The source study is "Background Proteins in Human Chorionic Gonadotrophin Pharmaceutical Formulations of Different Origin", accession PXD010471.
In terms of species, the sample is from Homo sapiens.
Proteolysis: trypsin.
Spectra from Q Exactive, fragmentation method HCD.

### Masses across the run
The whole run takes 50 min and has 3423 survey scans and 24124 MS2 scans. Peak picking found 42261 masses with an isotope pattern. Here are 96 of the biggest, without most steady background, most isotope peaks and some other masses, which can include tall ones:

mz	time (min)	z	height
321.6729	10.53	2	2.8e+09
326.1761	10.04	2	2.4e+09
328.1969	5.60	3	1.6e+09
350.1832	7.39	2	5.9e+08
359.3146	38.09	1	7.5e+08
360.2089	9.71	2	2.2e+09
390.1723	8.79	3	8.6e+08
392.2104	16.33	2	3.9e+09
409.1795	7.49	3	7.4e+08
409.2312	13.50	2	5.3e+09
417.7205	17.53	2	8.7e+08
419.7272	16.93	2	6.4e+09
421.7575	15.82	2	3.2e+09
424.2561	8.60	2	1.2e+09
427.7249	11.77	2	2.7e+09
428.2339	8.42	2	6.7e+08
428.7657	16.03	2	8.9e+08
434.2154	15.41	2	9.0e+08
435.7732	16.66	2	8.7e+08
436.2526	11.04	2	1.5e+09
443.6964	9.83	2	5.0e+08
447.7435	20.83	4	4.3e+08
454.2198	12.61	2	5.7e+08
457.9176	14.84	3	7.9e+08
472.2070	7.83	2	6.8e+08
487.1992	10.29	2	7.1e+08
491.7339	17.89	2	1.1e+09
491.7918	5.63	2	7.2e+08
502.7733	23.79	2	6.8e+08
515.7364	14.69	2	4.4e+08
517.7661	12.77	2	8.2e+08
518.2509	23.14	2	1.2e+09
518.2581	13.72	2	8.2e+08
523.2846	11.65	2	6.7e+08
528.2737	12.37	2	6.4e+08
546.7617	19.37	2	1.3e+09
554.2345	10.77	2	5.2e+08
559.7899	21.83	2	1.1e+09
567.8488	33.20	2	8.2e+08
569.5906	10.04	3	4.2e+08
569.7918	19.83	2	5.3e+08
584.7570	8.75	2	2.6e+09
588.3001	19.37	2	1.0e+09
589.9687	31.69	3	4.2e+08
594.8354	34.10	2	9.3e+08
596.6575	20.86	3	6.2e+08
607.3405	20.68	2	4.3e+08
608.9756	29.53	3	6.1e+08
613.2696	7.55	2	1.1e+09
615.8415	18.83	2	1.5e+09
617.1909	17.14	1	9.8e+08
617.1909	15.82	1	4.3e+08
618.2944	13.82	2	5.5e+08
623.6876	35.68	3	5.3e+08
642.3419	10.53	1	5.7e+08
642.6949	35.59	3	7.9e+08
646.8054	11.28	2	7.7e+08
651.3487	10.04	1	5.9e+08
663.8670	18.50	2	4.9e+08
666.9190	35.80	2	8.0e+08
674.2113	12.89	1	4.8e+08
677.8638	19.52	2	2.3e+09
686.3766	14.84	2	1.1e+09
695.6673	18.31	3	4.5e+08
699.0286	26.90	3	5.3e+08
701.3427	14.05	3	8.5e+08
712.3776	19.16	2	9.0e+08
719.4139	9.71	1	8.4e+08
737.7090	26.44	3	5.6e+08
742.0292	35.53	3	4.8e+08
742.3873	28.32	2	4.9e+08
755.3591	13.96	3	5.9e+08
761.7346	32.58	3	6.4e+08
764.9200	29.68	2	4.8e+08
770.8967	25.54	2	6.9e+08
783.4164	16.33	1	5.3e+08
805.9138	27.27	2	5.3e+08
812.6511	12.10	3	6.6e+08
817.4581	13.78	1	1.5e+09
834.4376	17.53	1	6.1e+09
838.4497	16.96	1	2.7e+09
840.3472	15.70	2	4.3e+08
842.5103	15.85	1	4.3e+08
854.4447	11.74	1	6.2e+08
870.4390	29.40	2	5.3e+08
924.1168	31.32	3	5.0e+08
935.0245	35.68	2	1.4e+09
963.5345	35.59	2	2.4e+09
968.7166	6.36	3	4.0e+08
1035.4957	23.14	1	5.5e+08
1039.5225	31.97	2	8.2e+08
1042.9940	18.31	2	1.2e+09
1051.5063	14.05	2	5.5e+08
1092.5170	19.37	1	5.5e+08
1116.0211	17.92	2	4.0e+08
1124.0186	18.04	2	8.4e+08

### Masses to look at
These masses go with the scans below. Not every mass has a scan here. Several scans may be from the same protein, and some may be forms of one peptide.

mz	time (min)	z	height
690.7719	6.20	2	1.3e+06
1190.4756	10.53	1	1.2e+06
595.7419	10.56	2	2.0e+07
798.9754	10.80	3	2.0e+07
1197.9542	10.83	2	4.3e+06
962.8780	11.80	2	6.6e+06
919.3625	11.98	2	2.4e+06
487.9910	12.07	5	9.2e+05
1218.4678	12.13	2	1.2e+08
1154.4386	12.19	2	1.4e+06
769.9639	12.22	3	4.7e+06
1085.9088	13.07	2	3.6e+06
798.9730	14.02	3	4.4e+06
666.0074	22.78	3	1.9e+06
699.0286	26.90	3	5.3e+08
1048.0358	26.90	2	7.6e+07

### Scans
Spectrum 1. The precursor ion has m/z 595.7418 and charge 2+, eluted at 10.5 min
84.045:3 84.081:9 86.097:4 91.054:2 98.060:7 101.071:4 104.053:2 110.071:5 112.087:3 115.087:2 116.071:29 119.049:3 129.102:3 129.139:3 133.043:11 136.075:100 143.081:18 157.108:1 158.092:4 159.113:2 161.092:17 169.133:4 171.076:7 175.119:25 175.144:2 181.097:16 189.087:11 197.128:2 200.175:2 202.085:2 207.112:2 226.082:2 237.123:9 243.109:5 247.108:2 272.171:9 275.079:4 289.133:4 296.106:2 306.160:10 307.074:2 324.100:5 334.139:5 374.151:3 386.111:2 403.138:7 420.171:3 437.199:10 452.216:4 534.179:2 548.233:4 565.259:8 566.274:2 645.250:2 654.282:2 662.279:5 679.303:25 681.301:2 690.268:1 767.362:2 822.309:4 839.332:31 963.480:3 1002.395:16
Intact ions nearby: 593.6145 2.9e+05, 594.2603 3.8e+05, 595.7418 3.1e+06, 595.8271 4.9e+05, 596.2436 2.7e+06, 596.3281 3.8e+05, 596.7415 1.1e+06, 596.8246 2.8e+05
Explained peaks:
| m/z | ion |
|---|---|
| 175.119 | y1 +R |
| 306.160 | y2 +M |
| 437.199 | y3 +M |
| 565.259 | y4 +Q |
| 679.303 | y5 +N |
| 839.332 | y6 +C[Carbamidomethyl] |
| 420.171 | y6²⁺ |
| 1002.395 | y7 +Y |
| 189.087 | b2 +ST |
| 157.108 | y1-H2O |
| 158.092 | y1-NH3 |
| 289.133 | y2-NH3 |
| 548.233 | y4-NH3 |
| 662.279 | y5-NH3 |
| 822.309 | y6-NH3 |
| 171.076 | b2-H2O |
| 334.139 | b3-H2O |
| 161.092 | a2 |
| 243.109 | internal NQ |
| 275.079 | internal C[Carbamidomethyl]N |
| 296.106 | internal YC[Carbamidomethyl]-CO |
| 324.100 | internal YC[Carbamidomethyl] |
| 374.151 | internal NQM |
| 403.138 | internal C[Carbamidomethyl]NQ |
| 534.179 | internal C[Carbamidomethyl]NQM |
| 84.045 | imm Q-NH3 |
| 101.071 | imm Q |
| 104.053 | imm M |
| 112.087 | imm R-NH3 |
| 133.043 | imm C(cam) |
| 136.075 | imm Y |
Suggested sequence: STYC[Carbamidomethyl]NQMMR
Confidence: 99%
Protein: Ribonuclease pancreatic (RNASE1, P07998)

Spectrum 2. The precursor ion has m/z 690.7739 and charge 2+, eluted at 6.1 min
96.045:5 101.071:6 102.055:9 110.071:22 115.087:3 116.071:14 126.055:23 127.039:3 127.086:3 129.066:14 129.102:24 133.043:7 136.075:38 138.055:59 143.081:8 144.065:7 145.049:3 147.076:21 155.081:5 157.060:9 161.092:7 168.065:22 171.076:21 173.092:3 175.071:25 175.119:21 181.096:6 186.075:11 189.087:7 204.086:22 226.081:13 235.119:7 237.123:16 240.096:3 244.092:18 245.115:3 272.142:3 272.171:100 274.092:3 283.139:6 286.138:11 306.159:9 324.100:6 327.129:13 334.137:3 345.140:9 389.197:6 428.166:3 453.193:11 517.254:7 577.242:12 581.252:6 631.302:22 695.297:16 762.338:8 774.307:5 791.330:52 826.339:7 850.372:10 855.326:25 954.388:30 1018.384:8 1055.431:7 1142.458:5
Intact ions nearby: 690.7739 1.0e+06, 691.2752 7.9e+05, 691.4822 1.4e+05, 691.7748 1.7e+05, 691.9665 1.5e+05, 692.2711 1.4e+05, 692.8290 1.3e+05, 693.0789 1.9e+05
Explained peaks:
| m/z | ion |
|---|---|
| 175.119 | y1 +R |
| 306.159 | y2 +M |
| 453.193 | y3 +M[Oxidation] |
| 581.252 | y4 +Q |
| 695.297 | y5 +N |
| 855.326 | y6 +C[Carbamidomethyl] |
| 428.166 | y6²⁺ |
| 1018.384 | y7 +Y |
| 175.071 | b2 +SS |
| 389.197 | y3-CH4SO |
| 517.254 | y4-CH4SO |
| 791.330 | y6-CH4SO |
| 954.388 | y7-CH4SO |
| 1055.431 | y8-CH4SO |
| 157.060 | b2-H2O |
| 244.092 | b3-H2O |
| 345.140 | b4-H2O |
| 147.076 | a2 |
| 101.071 | imm Q |
| 133.043 | imm C(cam) |
| 136.075 | imm Y |
Suggested sequence: SSSTYC[Carbamidomethyl]NQM[Oxidation]MR
Confidence: 95%
Protein: Ribonuclease pancreatic (RNASE1, P07998)

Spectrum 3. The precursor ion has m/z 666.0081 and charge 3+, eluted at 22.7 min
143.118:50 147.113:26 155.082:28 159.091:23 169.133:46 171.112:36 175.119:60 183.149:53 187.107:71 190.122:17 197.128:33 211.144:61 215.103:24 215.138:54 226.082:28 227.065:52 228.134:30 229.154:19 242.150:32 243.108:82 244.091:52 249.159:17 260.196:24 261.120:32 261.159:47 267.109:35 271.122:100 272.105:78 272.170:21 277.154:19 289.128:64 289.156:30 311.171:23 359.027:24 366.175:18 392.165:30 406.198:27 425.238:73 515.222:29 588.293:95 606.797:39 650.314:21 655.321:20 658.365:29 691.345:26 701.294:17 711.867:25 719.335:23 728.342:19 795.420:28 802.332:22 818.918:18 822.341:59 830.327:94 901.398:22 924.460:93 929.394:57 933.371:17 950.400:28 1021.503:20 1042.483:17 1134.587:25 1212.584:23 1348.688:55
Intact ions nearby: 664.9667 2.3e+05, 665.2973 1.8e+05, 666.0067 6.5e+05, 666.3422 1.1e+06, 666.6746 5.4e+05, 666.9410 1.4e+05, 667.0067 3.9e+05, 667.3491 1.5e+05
Explained peaks:
| m/z | ion |
|---|---|
| 261.120 | y2 +QN |
| 289.128 | b2 +C[Carbamidomethyl]K |
| 1212.584 | b10 |
| 606.797 | b10²⁺ |
| 655.321 | b11²⁺ +P |
| 711.867 | b12²⁺ +L |
| 818.918 | b14²⁺ +VD |
| 243.108 | y2-H2O |
| 244.091 | y2-NH3 |
| 271.122 | b2-H2O |
| 272.105 | b2-NH3 |
Suggested sequence: C[Carbamidomethyl]KPVNTFVHEPLVDVQN
Confidence: 85%
Protein: Ribonuclease pancreatic (RNASE1, P07998)

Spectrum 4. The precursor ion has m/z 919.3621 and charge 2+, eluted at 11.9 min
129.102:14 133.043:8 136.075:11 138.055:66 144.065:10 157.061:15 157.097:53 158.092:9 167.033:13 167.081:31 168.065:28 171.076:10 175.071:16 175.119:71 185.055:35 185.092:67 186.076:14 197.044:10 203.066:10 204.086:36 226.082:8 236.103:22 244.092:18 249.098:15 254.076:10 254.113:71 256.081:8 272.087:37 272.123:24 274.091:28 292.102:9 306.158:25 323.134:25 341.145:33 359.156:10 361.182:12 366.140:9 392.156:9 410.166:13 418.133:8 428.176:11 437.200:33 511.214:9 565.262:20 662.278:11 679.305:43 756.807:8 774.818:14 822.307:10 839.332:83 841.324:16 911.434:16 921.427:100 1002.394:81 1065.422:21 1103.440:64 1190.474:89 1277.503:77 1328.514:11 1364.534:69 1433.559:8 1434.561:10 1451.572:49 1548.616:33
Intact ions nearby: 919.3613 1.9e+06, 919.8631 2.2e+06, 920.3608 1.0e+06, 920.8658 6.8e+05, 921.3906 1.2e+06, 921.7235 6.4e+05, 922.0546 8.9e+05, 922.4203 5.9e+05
Relative to scan 1, this peptide measures about 647.24 Da heavier. Shared peaks include that scan's y1, y2, y3, y4, y5, y6 and y7.
Explained peaks:
| m/z | ion |
|---|---|
| 175.119 | y1 +R |
| 306.158 | y2 +M |
| 437.200 | y3 +M |
| 565.262 | y4 +Q |
| 679.305 | y5 +N |
| 839.332 | y6 +C[Carbamidomethyl] |
| 1002.394 | y7 +Y |
| 1103.440 | y8 +T |
| 1190.474 | y9 +S |
| 1277.503 | y10 +S |
| 1364.534 | y11 +S |
| 1451.572 | y12 +S |
| 1548.616 | y13 +P |
| 774.818 | y13²⁺ |
| 203.066 | b2 +DS |
| 158.092 | y1-NH3 |
| 662.278 | y5-NH3 |
| 822.307 | y6-NH3 |
| 1433.559 | y12-H2O |
| 1434.561 | y12-NH3 |
| 185.055 | b2-H2O |
| 272.087 | b3-H2O |
| 175.071 | a2 |
| 157.097 | internal SP-CO |
| 167.081 | internal SP-H2O |
| 185.092 | internal SP |
| 254.113 | internal SSP-H2O |
| 272.123 | internal SSP |
| 359.156 | internal SSPS |
| 133.043 | imm C(cam) |
| 136.075 | imm Y |
Suggested sequence: DSSPSSSSTYC[Carbamidomethyl]NQMMR
Confidence: 99%
Protein: Ribonuclease pancreatic (RNASE1, P07998)

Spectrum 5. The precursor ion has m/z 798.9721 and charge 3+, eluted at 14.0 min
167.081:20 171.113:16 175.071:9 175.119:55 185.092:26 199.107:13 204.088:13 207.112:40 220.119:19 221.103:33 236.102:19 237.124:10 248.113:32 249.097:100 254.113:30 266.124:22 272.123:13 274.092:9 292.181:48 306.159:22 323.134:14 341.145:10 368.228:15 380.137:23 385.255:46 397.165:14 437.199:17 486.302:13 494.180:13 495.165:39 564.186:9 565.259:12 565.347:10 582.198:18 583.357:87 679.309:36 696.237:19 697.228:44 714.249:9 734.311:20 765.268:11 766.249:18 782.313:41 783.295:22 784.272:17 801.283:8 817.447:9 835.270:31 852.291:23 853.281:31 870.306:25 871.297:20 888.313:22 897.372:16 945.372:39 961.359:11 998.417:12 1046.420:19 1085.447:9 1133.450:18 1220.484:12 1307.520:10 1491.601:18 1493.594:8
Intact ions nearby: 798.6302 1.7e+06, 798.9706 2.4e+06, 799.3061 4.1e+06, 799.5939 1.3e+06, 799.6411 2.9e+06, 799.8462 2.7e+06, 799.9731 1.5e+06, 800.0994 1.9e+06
Relative to scan 4, this peptide measures about 557.18 Da heavier. Recurring here: scan 4's y1, y2, y3 and y4.
Explained peaks:
| m/z | ion |
|---|---|
| 175.119 | y1 +R |
| 306.159 | y2 +M |
| 437.199 | y3 +M |
| 565.259 | y4 +Q |
| 782.313 | y6 +CN |
| 945.372 | y7 +Y |
| 1046.420 | y8 +T |
| 1133.450 | y9 +S |
| 1220.484 | y10 +S |
| 1307.520 | y11 +S |
| 266.124 | b2 +QH |
| 397.165 | b3 +M |
| 714.249 | b6 +DSD |
| 801.283 | b7 +S |
| 888.313 | b8 +S |
| 248.113 | b2-H2O |
| 249.097 | b2-NH3 |
| 380.137 | b3-NH3 |
| 494.180 | b4-H2O |
| 495.165 | b4-NH3 |
| 582.198 | b5-NH3 |
| 696.237 | b6-H2O |
| 697.228 | b6-NH3 |
| 870.306 | b8-H2O |
| 175.071 | internal SS |
Suggested sequence: QHMDSDSSP[Oxidation]SSSSTYCNQMMR
Confidence: 99%
Protein: Ribonuclease pancreatic (RNASE1, P07998)

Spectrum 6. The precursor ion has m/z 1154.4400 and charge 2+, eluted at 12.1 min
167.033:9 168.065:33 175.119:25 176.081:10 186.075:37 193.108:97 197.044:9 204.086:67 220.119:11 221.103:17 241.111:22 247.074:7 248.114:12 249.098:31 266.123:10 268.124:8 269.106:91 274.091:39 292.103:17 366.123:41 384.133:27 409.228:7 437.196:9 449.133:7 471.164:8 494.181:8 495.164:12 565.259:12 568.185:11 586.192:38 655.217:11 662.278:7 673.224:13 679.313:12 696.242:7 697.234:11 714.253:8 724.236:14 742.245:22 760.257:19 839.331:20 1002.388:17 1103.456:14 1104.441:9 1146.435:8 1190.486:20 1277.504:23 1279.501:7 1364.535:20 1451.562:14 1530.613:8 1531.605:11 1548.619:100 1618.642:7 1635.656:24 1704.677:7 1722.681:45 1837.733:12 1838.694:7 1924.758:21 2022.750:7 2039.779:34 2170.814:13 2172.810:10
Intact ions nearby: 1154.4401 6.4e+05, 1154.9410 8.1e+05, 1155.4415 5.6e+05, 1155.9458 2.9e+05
Compared with scan 4, this peptide measures about 470.16 Da heavier. The peaks in common include scan 4's y6, y7, y8, y9, y10, y11, y12 and y13. Shifted by that mass: that scan's b2 to 673.224 (b6 here).
Explained peaks:
| m/z | ion |
|---|---|
| 175.119 | y1 +R |
| 437.196 | y3 +MM |
| 565.259 | y4 +Q |
| 839.331 | y6 +C[Carbamidomethyl]N |
| 1002.388 | y7 +Y |
| 1103.456 | y8 +T |
| 1190.486 | y9 +S |
| 1277.504 | y10 +S |
| 1364.535 | y11 +S |
| 1451.562 | y12 +S |
| 1548.619 | y13 +P |
| 1635.656 | y14 +S |
| 1722.681 | y15 +S |
| 1837.733 | y16 +D |
| 1924.758 | y17 +S |
| 2039.779 | y18 +D |
| 2170.814 | y19 +M |
| 269.106 | b2 +HM |
| 384.133 | b3 +D |
| 471.164 | b4 +S |
| 586.192 | b5 +D |
| 673.224 | b6 +S |
| 760.257 | b7 +S |
| 662.278 | y5-NH3 |
| 1530.613 | y13-H2O |
| 1531.605 | y13-NH3 |
| 1618.642 | y14-NH3 |
| 1704.677 | y15-H2O |
| 2022.750 | y18-NH3 |
| 366.123 | b3-H2O |
| 568.185 | b5-H2O |
| 655.217 | b6-H2O |
| 742.245 | b7-H2O |
| 241.111 | a2 |
| 247.074 | internal MD |
| 449.133 | internal MDSD |
Suggested sequence: HMDSDSSPSSSSTYC[Carbamidomethyl]NQMMR
Confidence: 99%
Protein: Ribonuclease pancreatic (RNASE1, P07998)

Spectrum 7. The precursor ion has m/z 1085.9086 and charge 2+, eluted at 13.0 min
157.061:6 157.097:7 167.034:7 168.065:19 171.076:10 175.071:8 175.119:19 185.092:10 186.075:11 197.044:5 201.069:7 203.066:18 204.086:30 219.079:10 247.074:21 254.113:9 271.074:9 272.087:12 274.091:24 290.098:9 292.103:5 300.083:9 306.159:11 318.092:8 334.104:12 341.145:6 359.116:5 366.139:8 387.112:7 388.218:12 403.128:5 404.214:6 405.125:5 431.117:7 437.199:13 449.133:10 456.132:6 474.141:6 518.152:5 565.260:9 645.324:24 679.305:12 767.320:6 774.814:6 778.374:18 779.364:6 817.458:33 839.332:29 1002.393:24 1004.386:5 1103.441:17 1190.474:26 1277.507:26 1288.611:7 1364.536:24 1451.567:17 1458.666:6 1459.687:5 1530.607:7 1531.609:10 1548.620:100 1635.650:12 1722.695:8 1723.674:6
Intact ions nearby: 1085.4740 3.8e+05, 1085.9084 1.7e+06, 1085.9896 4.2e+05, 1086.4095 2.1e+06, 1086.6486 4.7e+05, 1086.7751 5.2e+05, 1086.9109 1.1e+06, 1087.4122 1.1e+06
Against scan 6, the neutral mass is about 137.06 Da lighter. Shared peaks include that scan's y8, y9, y10, y11, y12, y13, y14 and y15. Shifted by that mass: that scan's b3 to 247.074 (b2 here), b4 to 334.104 (b3 here), b5 to 449.133 (b4 here).
Explained peaks:
| m/z | ion |
|---|---|
| 175.119 | y1 +R |
| 306.159 | y2 +M |
| 437.199 | y3 +M |
| 565.260 | y4 +Q |
| 679.305 | y5 +N |
| 839.332 | y6 +C[Carbamidomethyl] |
| 1002.393 | y7 +Y |
| 1103.441 | y8 +T |
| 1190.474 | y9 +S |
| 1277.507 | y10 +S |
| 1364.536 | y11 +S |
| 1451.567 | y12 +S |
| 1548.620 | y13 +P |
| 774.814 | y13²⁺ |
| 1635.650 | y14 +S |
| 1722.695 | y15 +S |
| 247.074 | b2 +MD |
| 334.104 | b3 +S |
| 449.133 | b4 +D |
| 1530.607 | y13-H2O |
| 518.152 | b5-H2O |
| 219.079 | a2 |
| 157.061 | internal SS-H2O |
| 157.097 | internal SP-CO |
| 175.071 | internal SS |
| 185.092 | internal SP |
| 203.066 | internal DS |
| 272.087 | internal SDS-H2O |
| 290.098 | internal SDS |
| 300.083 | internal DSD-H2O |
| 318.092 | internal DSD |
| 405.125 | internal DSDS |
| 1531.609 | y13-H2O+i |
Suggested sequence: MDSDSSPSSSSTYC[Carbamidomethyl]NQMMR
Confidence: 99%
Protein: Ribonuclease pancreatic (RNASE1, P07998)

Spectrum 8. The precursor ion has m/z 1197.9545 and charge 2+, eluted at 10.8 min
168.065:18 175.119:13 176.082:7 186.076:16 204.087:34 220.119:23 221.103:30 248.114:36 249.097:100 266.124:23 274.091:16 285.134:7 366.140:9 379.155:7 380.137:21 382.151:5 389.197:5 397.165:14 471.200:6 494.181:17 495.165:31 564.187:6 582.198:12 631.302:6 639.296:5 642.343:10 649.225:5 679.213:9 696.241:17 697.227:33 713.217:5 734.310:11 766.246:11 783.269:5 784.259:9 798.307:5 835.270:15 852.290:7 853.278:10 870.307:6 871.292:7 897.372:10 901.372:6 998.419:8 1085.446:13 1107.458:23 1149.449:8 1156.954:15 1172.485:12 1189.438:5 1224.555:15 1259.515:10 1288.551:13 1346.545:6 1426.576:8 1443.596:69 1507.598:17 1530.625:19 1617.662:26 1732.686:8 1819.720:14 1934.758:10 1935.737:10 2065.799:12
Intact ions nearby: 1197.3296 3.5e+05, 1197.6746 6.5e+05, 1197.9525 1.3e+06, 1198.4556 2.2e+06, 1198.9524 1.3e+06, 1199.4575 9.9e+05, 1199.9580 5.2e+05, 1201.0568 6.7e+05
Explained peaks:
| m/z | ion |
|---|---|
| 175.119 | y1 +R |
| 798.307 | y6 |
| 1149.449 | y9 +STY |
| 1507.598 | y13 |
| 266.124 | b2 +QH |
| 397.165 | b3 +M |
| 389.197 | y3-CH4SO |
| 631.302 | y5-CH4SO |
| 734.310 | y6-CH4SO |
| 897.372 | y7-CH4SO |
| 998.419 | y8-CH4SO |
| 1085.446 | y9-CH4SO |
| 1172.485 | y10-CH4SO |
| 1259.515 | y11-CH4SO |
| 1346.545 | y12-CH4SO |
| 1443.596 | y13-CH4SO |
| 1530.625 | y14-CH4SO |
| 1617.662 | y15-CH4SO |
| 1732.686 | y16-CH4SO |
| 1819.720 | y17-CH4SO |
| 1934.758 | y18-CH4SO |
| 2065.799 | y19-CH4SO |
| 248.114 | b2-H2O |
| 249.097 | b2-NH3 |
| 379.155 | b3-H2O |
| 380.137 | b3-NH3 |
| 494.181 | b4-H2O |
| 495.165 | b4-NH3 |
| 582.198 | b5-NH3 |
| 696.241 | b6-H2O |
| 697.227 | b6-NH3 |
| 783.269 | b7-H2O |
| 784.259 | b7-NH3 |
| 870.307 | b8-H2O |
| 871.292 | b8-NH3 |
| 1189.438 | parent-NH3²⁺ |
Suggested sequence: QHMDSDSSPSSSSTYCNQM[Oxidation]MR
Confidence: 45%
Next best: QHMDSDSSPSSSSTYCNQMM[Oxidation]R (40%)
Localization is not certain.
Protein: Ribonuclease pancreatic (RNASE1, P07998)

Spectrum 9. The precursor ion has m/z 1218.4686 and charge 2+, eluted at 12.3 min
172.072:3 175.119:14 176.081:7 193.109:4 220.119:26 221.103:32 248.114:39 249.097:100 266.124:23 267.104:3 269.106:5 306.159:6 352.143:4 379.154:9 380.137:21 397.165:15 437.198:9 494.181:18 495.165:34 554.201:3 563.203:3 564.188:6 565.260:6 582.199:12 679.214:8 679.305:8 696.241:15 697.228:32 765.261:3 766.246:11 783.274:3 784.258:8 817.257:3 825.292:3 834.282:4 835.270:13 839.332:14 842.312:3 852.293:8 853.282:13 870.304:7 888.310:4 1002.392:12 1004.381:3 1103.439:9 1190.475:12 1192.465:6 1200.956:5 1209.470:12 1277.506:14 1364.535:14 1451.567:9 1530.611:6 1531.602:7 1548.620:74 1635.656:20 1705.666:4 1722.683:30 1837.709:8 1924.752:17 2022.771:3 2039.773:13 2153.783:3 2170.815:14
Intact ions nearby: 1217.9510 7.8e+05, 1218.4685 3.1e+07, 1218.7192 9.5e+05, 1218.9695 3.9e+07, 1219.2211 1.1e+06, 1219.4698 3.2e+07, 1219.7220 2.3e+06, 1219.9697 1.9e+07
Compared with scan 5, the neutral mass is about 41.03 Da heavier. Shared peaks include that scan's b2, b3, b8, y1, y2, y3 and y4.
Explained peaks:
| m/z | ion |
|---|---|
| 175.119 | y1 +R |
| 306.159 | y2 +M |
| 437.198 | y3 +M |
| 565.260 | y4 +Q |
| 679.305 | y5 +N |
| 839.332 | y6 +C[Carbamidomethyl] |
| 1002.392 | y7 +Y |
| 1103.439 | y8 +T |
| 1190.475 | y9 +S |
| 1277.506 | y10 +S |
| 1364.535 | y11 +S |
| 1451.567 | y12 +S |
| 1548.620 | y13 +P |
| 1635.656 | y14 +S |
| 1722.683 | y15 +S |
| 1837.709 | y16 +D |
| 1924.752 | y17 +S |
| 2039.773 | y18 +D |
| 2170.815 | y19 +M |
| 266.124 | b2 +QH |
| 397.165 | b3 +M |
| 888.310 | b8 |
| 1530.611 | y13-H2O |
| 1531.602 | y13-NH3 |
| 1705.666 | y15-NH3 |
| 2153.783 | y19-NH3 |
| 248.114 | b2-H2O |
| 249.097 | b2-NH3 |
| 379.154 | b3-H2O |
| 380.137 | b3-NH3 |
| 494.181 | b4-H2O |
| 495.165 | b4-NH3 |
| 582.199 | b5-NH3 |
| 696.241 | b6-H2O |
| 697.228 | b6-NH3 |
| 783.274 | b7-H2O |
| 784.258 | b7-NH3 |
| 870.304 | b8-H2O |
| 1209.470 | parent-H2O²⁺ |
| 269.106 | internal HM |
Suggested sequence: QHMDSDSSPSSSSTYC[Carbamidomethyl]NQMMR
Confidence: 99%
Protein: Ribonuclease pancreatic (RNASE1, P07998)

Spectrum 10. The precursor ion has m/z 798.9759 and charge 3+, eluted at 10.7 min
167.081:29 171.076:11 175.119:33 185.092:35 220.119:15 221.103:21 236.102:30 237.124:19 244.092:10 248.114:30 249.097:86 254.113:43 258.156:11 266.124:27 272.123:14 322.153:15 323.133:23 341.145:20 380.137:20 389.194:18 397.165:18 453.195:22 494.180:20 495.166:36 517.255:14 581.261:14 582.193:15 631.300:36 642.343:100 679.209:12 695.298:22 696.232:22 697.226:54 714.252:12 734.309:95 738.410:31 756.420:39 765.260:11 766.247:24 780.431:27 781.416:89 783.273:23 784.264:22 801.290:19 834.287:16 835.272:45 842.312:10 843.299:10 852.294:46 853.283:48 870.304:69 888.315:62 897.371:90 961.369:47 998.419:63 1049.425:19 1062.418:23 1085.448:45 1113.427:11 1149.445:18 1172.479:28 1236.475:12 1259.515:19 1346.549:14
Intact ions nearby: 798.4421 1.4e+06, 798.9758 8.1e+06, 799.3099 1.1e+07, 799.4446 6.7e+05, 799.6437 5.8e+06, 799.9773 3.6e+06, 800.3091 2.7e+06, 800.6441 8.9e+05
The same precursor as scan 5, but 3 min earlier. A modification may sit on another residue here, which would move the fragments between the two sites. Shared peaks include that scan's b2, b3, b6, b7, b8 and y1.
Explained peaks:
| m/z | ion |
|---|---|
| 175.119 | y1 +R |
| 322.153 | y2 +M[Oxidation] |
| 453.195 | y3 +M |
| 581.261 | y4 +Q |
| 695.298 | y5 +N |
| 961.369 | y7 +YC |
| 1062.418 | y8 +T |
| 1149.445 | y9 +S |
| 1236.475 | y10 +S |
| 266.124 | b2 +QH |
| 397.165 | b3 +M |
| 714.252 | b6 +DSD |
| 801.290 | b7 +S |
| 888.315 | b8 +S |
| 258.156 | y2-CH4SO |
| 389.194 | y3-CH4SO |
| 517.255 | y4-CH4SO |
| 631.300 | y5-CH4SO |
| 734.309 | y6-CH4SO |
| 897.371 | y7-CH4SO |
| 998.419 | y8-CH4SO |
| 1085.448 | y9-CH4SO |
| 1172.479 | y10-CH4SO |
| 1259.515 | y11-CH4SO |
| 1346.549 | y12-CH4SO |
| 248.114 | b2-H2O |
| 249.097 | b2-NH3 |
| 380.137 | b3-NH3 |
| 494.180 | b4-H2O |
| 495.166 | b4-NH3 |
| 582.193 | b5-NH3 |
| 696.232 | b6-H2O |
| 697.226 | b6-NH3 |
| 783.273 | b7-H2O |
| 784.264 | b7-NH3 |
| 870.304 | b8-H2O |
| 254.113 | internal SSP-H2O |
| 272.123 | internal SSP |
Suggested sequence: QHMDSDSSPSSSSTYCNQMM[Oxidation]R
Confidence: 85%
Next best: QHMDSDSSPSSSSTYCNQM[Oxidation]MR (10%)
Localization is not certain.
Protein: Ribonuclease pancreatic (RNASE1, P07998)

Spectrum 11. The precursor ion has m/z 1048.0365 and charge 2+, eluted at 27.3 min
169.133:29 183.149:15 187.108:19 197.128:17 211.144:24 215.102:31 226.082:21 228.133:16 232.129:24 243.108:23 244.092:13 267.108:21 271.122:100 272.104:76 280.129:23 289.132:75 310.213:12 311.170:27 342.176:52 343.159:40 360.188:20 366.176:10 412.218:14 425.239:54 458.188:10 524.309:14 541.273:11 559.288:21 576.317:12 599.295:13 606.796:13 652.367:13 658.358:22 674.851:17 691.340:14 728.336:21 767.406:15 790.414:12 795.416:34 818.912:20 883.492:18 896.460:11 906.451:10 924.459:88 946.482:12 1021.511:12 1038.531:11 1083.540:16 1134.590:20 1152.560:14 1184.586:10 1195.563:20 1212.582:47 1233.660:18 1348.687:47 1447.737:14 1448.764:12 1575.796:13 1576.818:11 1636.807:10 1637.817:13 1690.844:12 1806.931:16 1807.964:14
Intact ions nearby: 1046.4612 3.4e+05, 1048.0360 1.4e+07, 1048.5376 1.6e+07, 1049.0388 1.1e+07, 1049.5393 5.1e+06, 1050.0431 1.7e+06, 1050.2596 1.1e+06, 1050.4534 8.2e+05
Against scan 3, this peptide measures about 99.06 Da heavier. Shared peaks include scan 3's b2, b10, b10²⁺ and b14²⁺.
Explained peaks:
| m/z | ion |
|---|---|
| 232.129 | y2 +NV |
| 360.188 | y3 +Q |
| 883.492 | y8 |
| 1806.931 | y16 |
| 289.132 | b2 +C[Carbamidomethyl]K |
| 599.295 | b5 +PVN |
| 946.482 | b8 +TFV |
| 1083.540 | b9 +H |
| 1212.582 | b10 +E |
| 606.796 | b10²⁺ |
| 1636.807 | b14 |
| 818.912 | b14²⁺ |
| 215.102 | y2-NH3 |
| 342.176 | y3-H2O |
| 343.159 | y3-NH3 |
| 271.122 | b2-H2O |
| 272.104 | b2-NH3 |
| 1195.563 | b10-NH3 |
| 1184.586 | a10 |
| 310.213 | internal PLV |
| 311.170 | internal PVN |
| 366.176 | internal VHE |
| 412.218 | internal PVNT |
| 425.239 | internal PLVD |
| 524.309 | internal PLVDV |
| 559.288 | internal PVNTF |
| 652.367 | internal PLVDVQ |
| 658.358 | internal PVNTFV |
| 1637.817 | b14+i |
Suggested sequence: C[Carbamidomethyl]KPVNTFVHEPLVDVQNV
Confidence: 90%
Protein: Ribonuclease pancreatic (RNASE1, P07998)

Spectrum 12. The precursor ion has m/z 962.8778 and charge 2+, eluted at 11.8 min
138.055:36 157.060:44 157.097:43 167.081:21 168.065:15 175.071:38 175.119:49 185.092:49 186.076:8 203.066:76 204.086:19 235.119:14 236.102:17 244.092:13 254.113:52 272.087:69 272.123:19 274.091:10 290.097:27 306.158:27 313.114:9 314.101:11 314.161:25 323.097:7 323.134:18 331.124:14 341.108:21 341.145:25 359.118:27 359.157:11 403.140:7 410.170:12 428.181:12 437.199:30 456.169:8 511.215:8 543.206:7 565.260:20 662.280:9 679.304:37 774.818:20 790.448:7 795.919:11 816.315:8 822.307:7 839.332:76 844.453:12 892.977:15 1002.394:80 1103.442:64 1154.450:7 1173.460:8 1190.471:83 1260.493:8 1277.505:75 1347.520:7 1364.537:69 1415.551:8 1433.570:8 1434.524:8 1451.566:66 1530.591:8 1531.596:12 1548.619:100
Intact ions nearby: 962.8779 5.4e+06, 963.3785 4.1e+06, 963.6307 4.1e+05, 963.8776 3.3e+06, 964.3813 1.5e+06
Against scan 4, this peptide measures about 87.03 Da heavier. Recurring here: scan 4's y7, y8, y9, y10, y11, y12, y13 and y13²⁺. Shifted by that mass: that scan's b2 to 290.097 (b3 here).
Explained peaks:
| m/z | ion |
|---|---|
| 175.119 | y1 +R |
| 306.158 | y2 +M |
| 437.199 | y3 +M |
| 565.260 | y4 +Q |
| 679.304 | y5 +N |
| 839.332 | y6 +C[Carbamidomethyl] |
| 1002.394 | y7 +Y |
| 1103.442 | y8 +T |
| 1190.471 | y9 +S |
| 1277.505 | y10 +S |
| 1364.537 | y11 +S |
| 1451.566 | y12 +S |
| 1548.619 | y13 +P |
| 774.818 | y13²⁺ |
| 203.066 | b2 +SD |
| 290.097 | b3 +S |
| 822.307 | b9 |
| 662.280 | y5-NH3 |
| 1347.520 | y11-NH3 |
| 1433.570 | y12-H2O |
| 1531.596 | y13-NH3 |
| 272.087 | b3-H2O |
| 359.118 | b4-H2O |
| 456.169 | b5-H2O |
| 543.206 | b6-H2O |
| 175.071 | a2 |
| 157.097 | internal SP-CO |
| 167.081 | internal SP-H2O |
| 185.092 | internal SP |
| 254.113 | internal SSP-H2O |
| 272.123 | internal SSP |
| 359.157 | internal SSPS |
| 403.140 | internal C[Carbamidomethyl]NQ |
Suggested sequence: SDSSPSSSSTYC[Carbamidomethyl]NQMMR
Confidence: 99%
Protein: Ribonuclease pancreatic (RNASE1, P07998)

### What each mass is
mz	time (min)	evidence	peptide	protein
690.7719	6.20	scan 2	SSSTYC[Carbamidomethyl]NQM[Oxidation]MR	RNASE1
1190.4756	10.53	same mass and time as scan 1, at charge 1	STYC[Carbamidomethyl]NQMMR	RNASE1
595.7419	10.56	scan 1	STYC[Carbamidomethyl]NQMMR	RNASE1
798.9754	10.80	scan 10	QHMDSDSSPSSSSTYCNQMM[Oxidation]R (site uncertain)	RNASE1
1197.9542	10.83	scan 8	QHMDSDSSPSSSSTYCNQM[Oxidation]MR (site uncertain)	RNASE1
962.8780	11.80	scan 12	SDSSPSSSSTYC[Carbamidomethyl]NQMMR	RNASE1
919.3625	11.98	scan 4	DSSPSSSSTYC[Carbamidomethyl]NQMMR	RNASE1
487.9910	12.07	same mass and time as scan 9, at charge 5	QHMDSDSSPSSSSTYC[Carbamidomethyl]NQMMR	RNASE1
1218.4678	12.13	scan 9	QHMDSDSSPSSSSTYC[Carbamidomethyl]NQMMR	RNASE1
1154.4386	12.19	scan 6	HMDSDSSPSSSSTYC[Carbamidomethyl]NQMMR	RNASE1
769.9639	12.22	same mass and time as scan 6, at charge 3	HMDSDSSPSSSSTYC[Carbamidomethyl]NQMMR	RNASE1
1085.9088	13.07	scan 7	MDSDSSPSSSSTYC[Carbamidomethyl]NQMMR	RNASE1
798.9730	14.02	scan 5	QHMDSDSSP[Oxidation]SSSSTYCNQMMR	RNASE1
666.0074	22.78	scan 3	C[Carbamidomethyl]KPVNTFVHEPLVDVQN	RNASE1
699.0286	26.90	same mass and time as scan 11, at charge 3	C[Carbamidomethyl]KPVNTFVHEPLVDVQNV	RNASE1
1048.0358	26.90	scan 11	C[Carbamidomethyl]KPVNTFVHEPLVDVQNV	RNASE1

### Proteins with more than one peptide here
- Scans 1, 2, 3, 4, 5, 6, 7, 8, 9, 10, 11 and 12: 9 peptides of Ribonuclease pancreatic (RNASE1, P07998). These scans cover residues 39-59 and 68-85 of its 156 residues.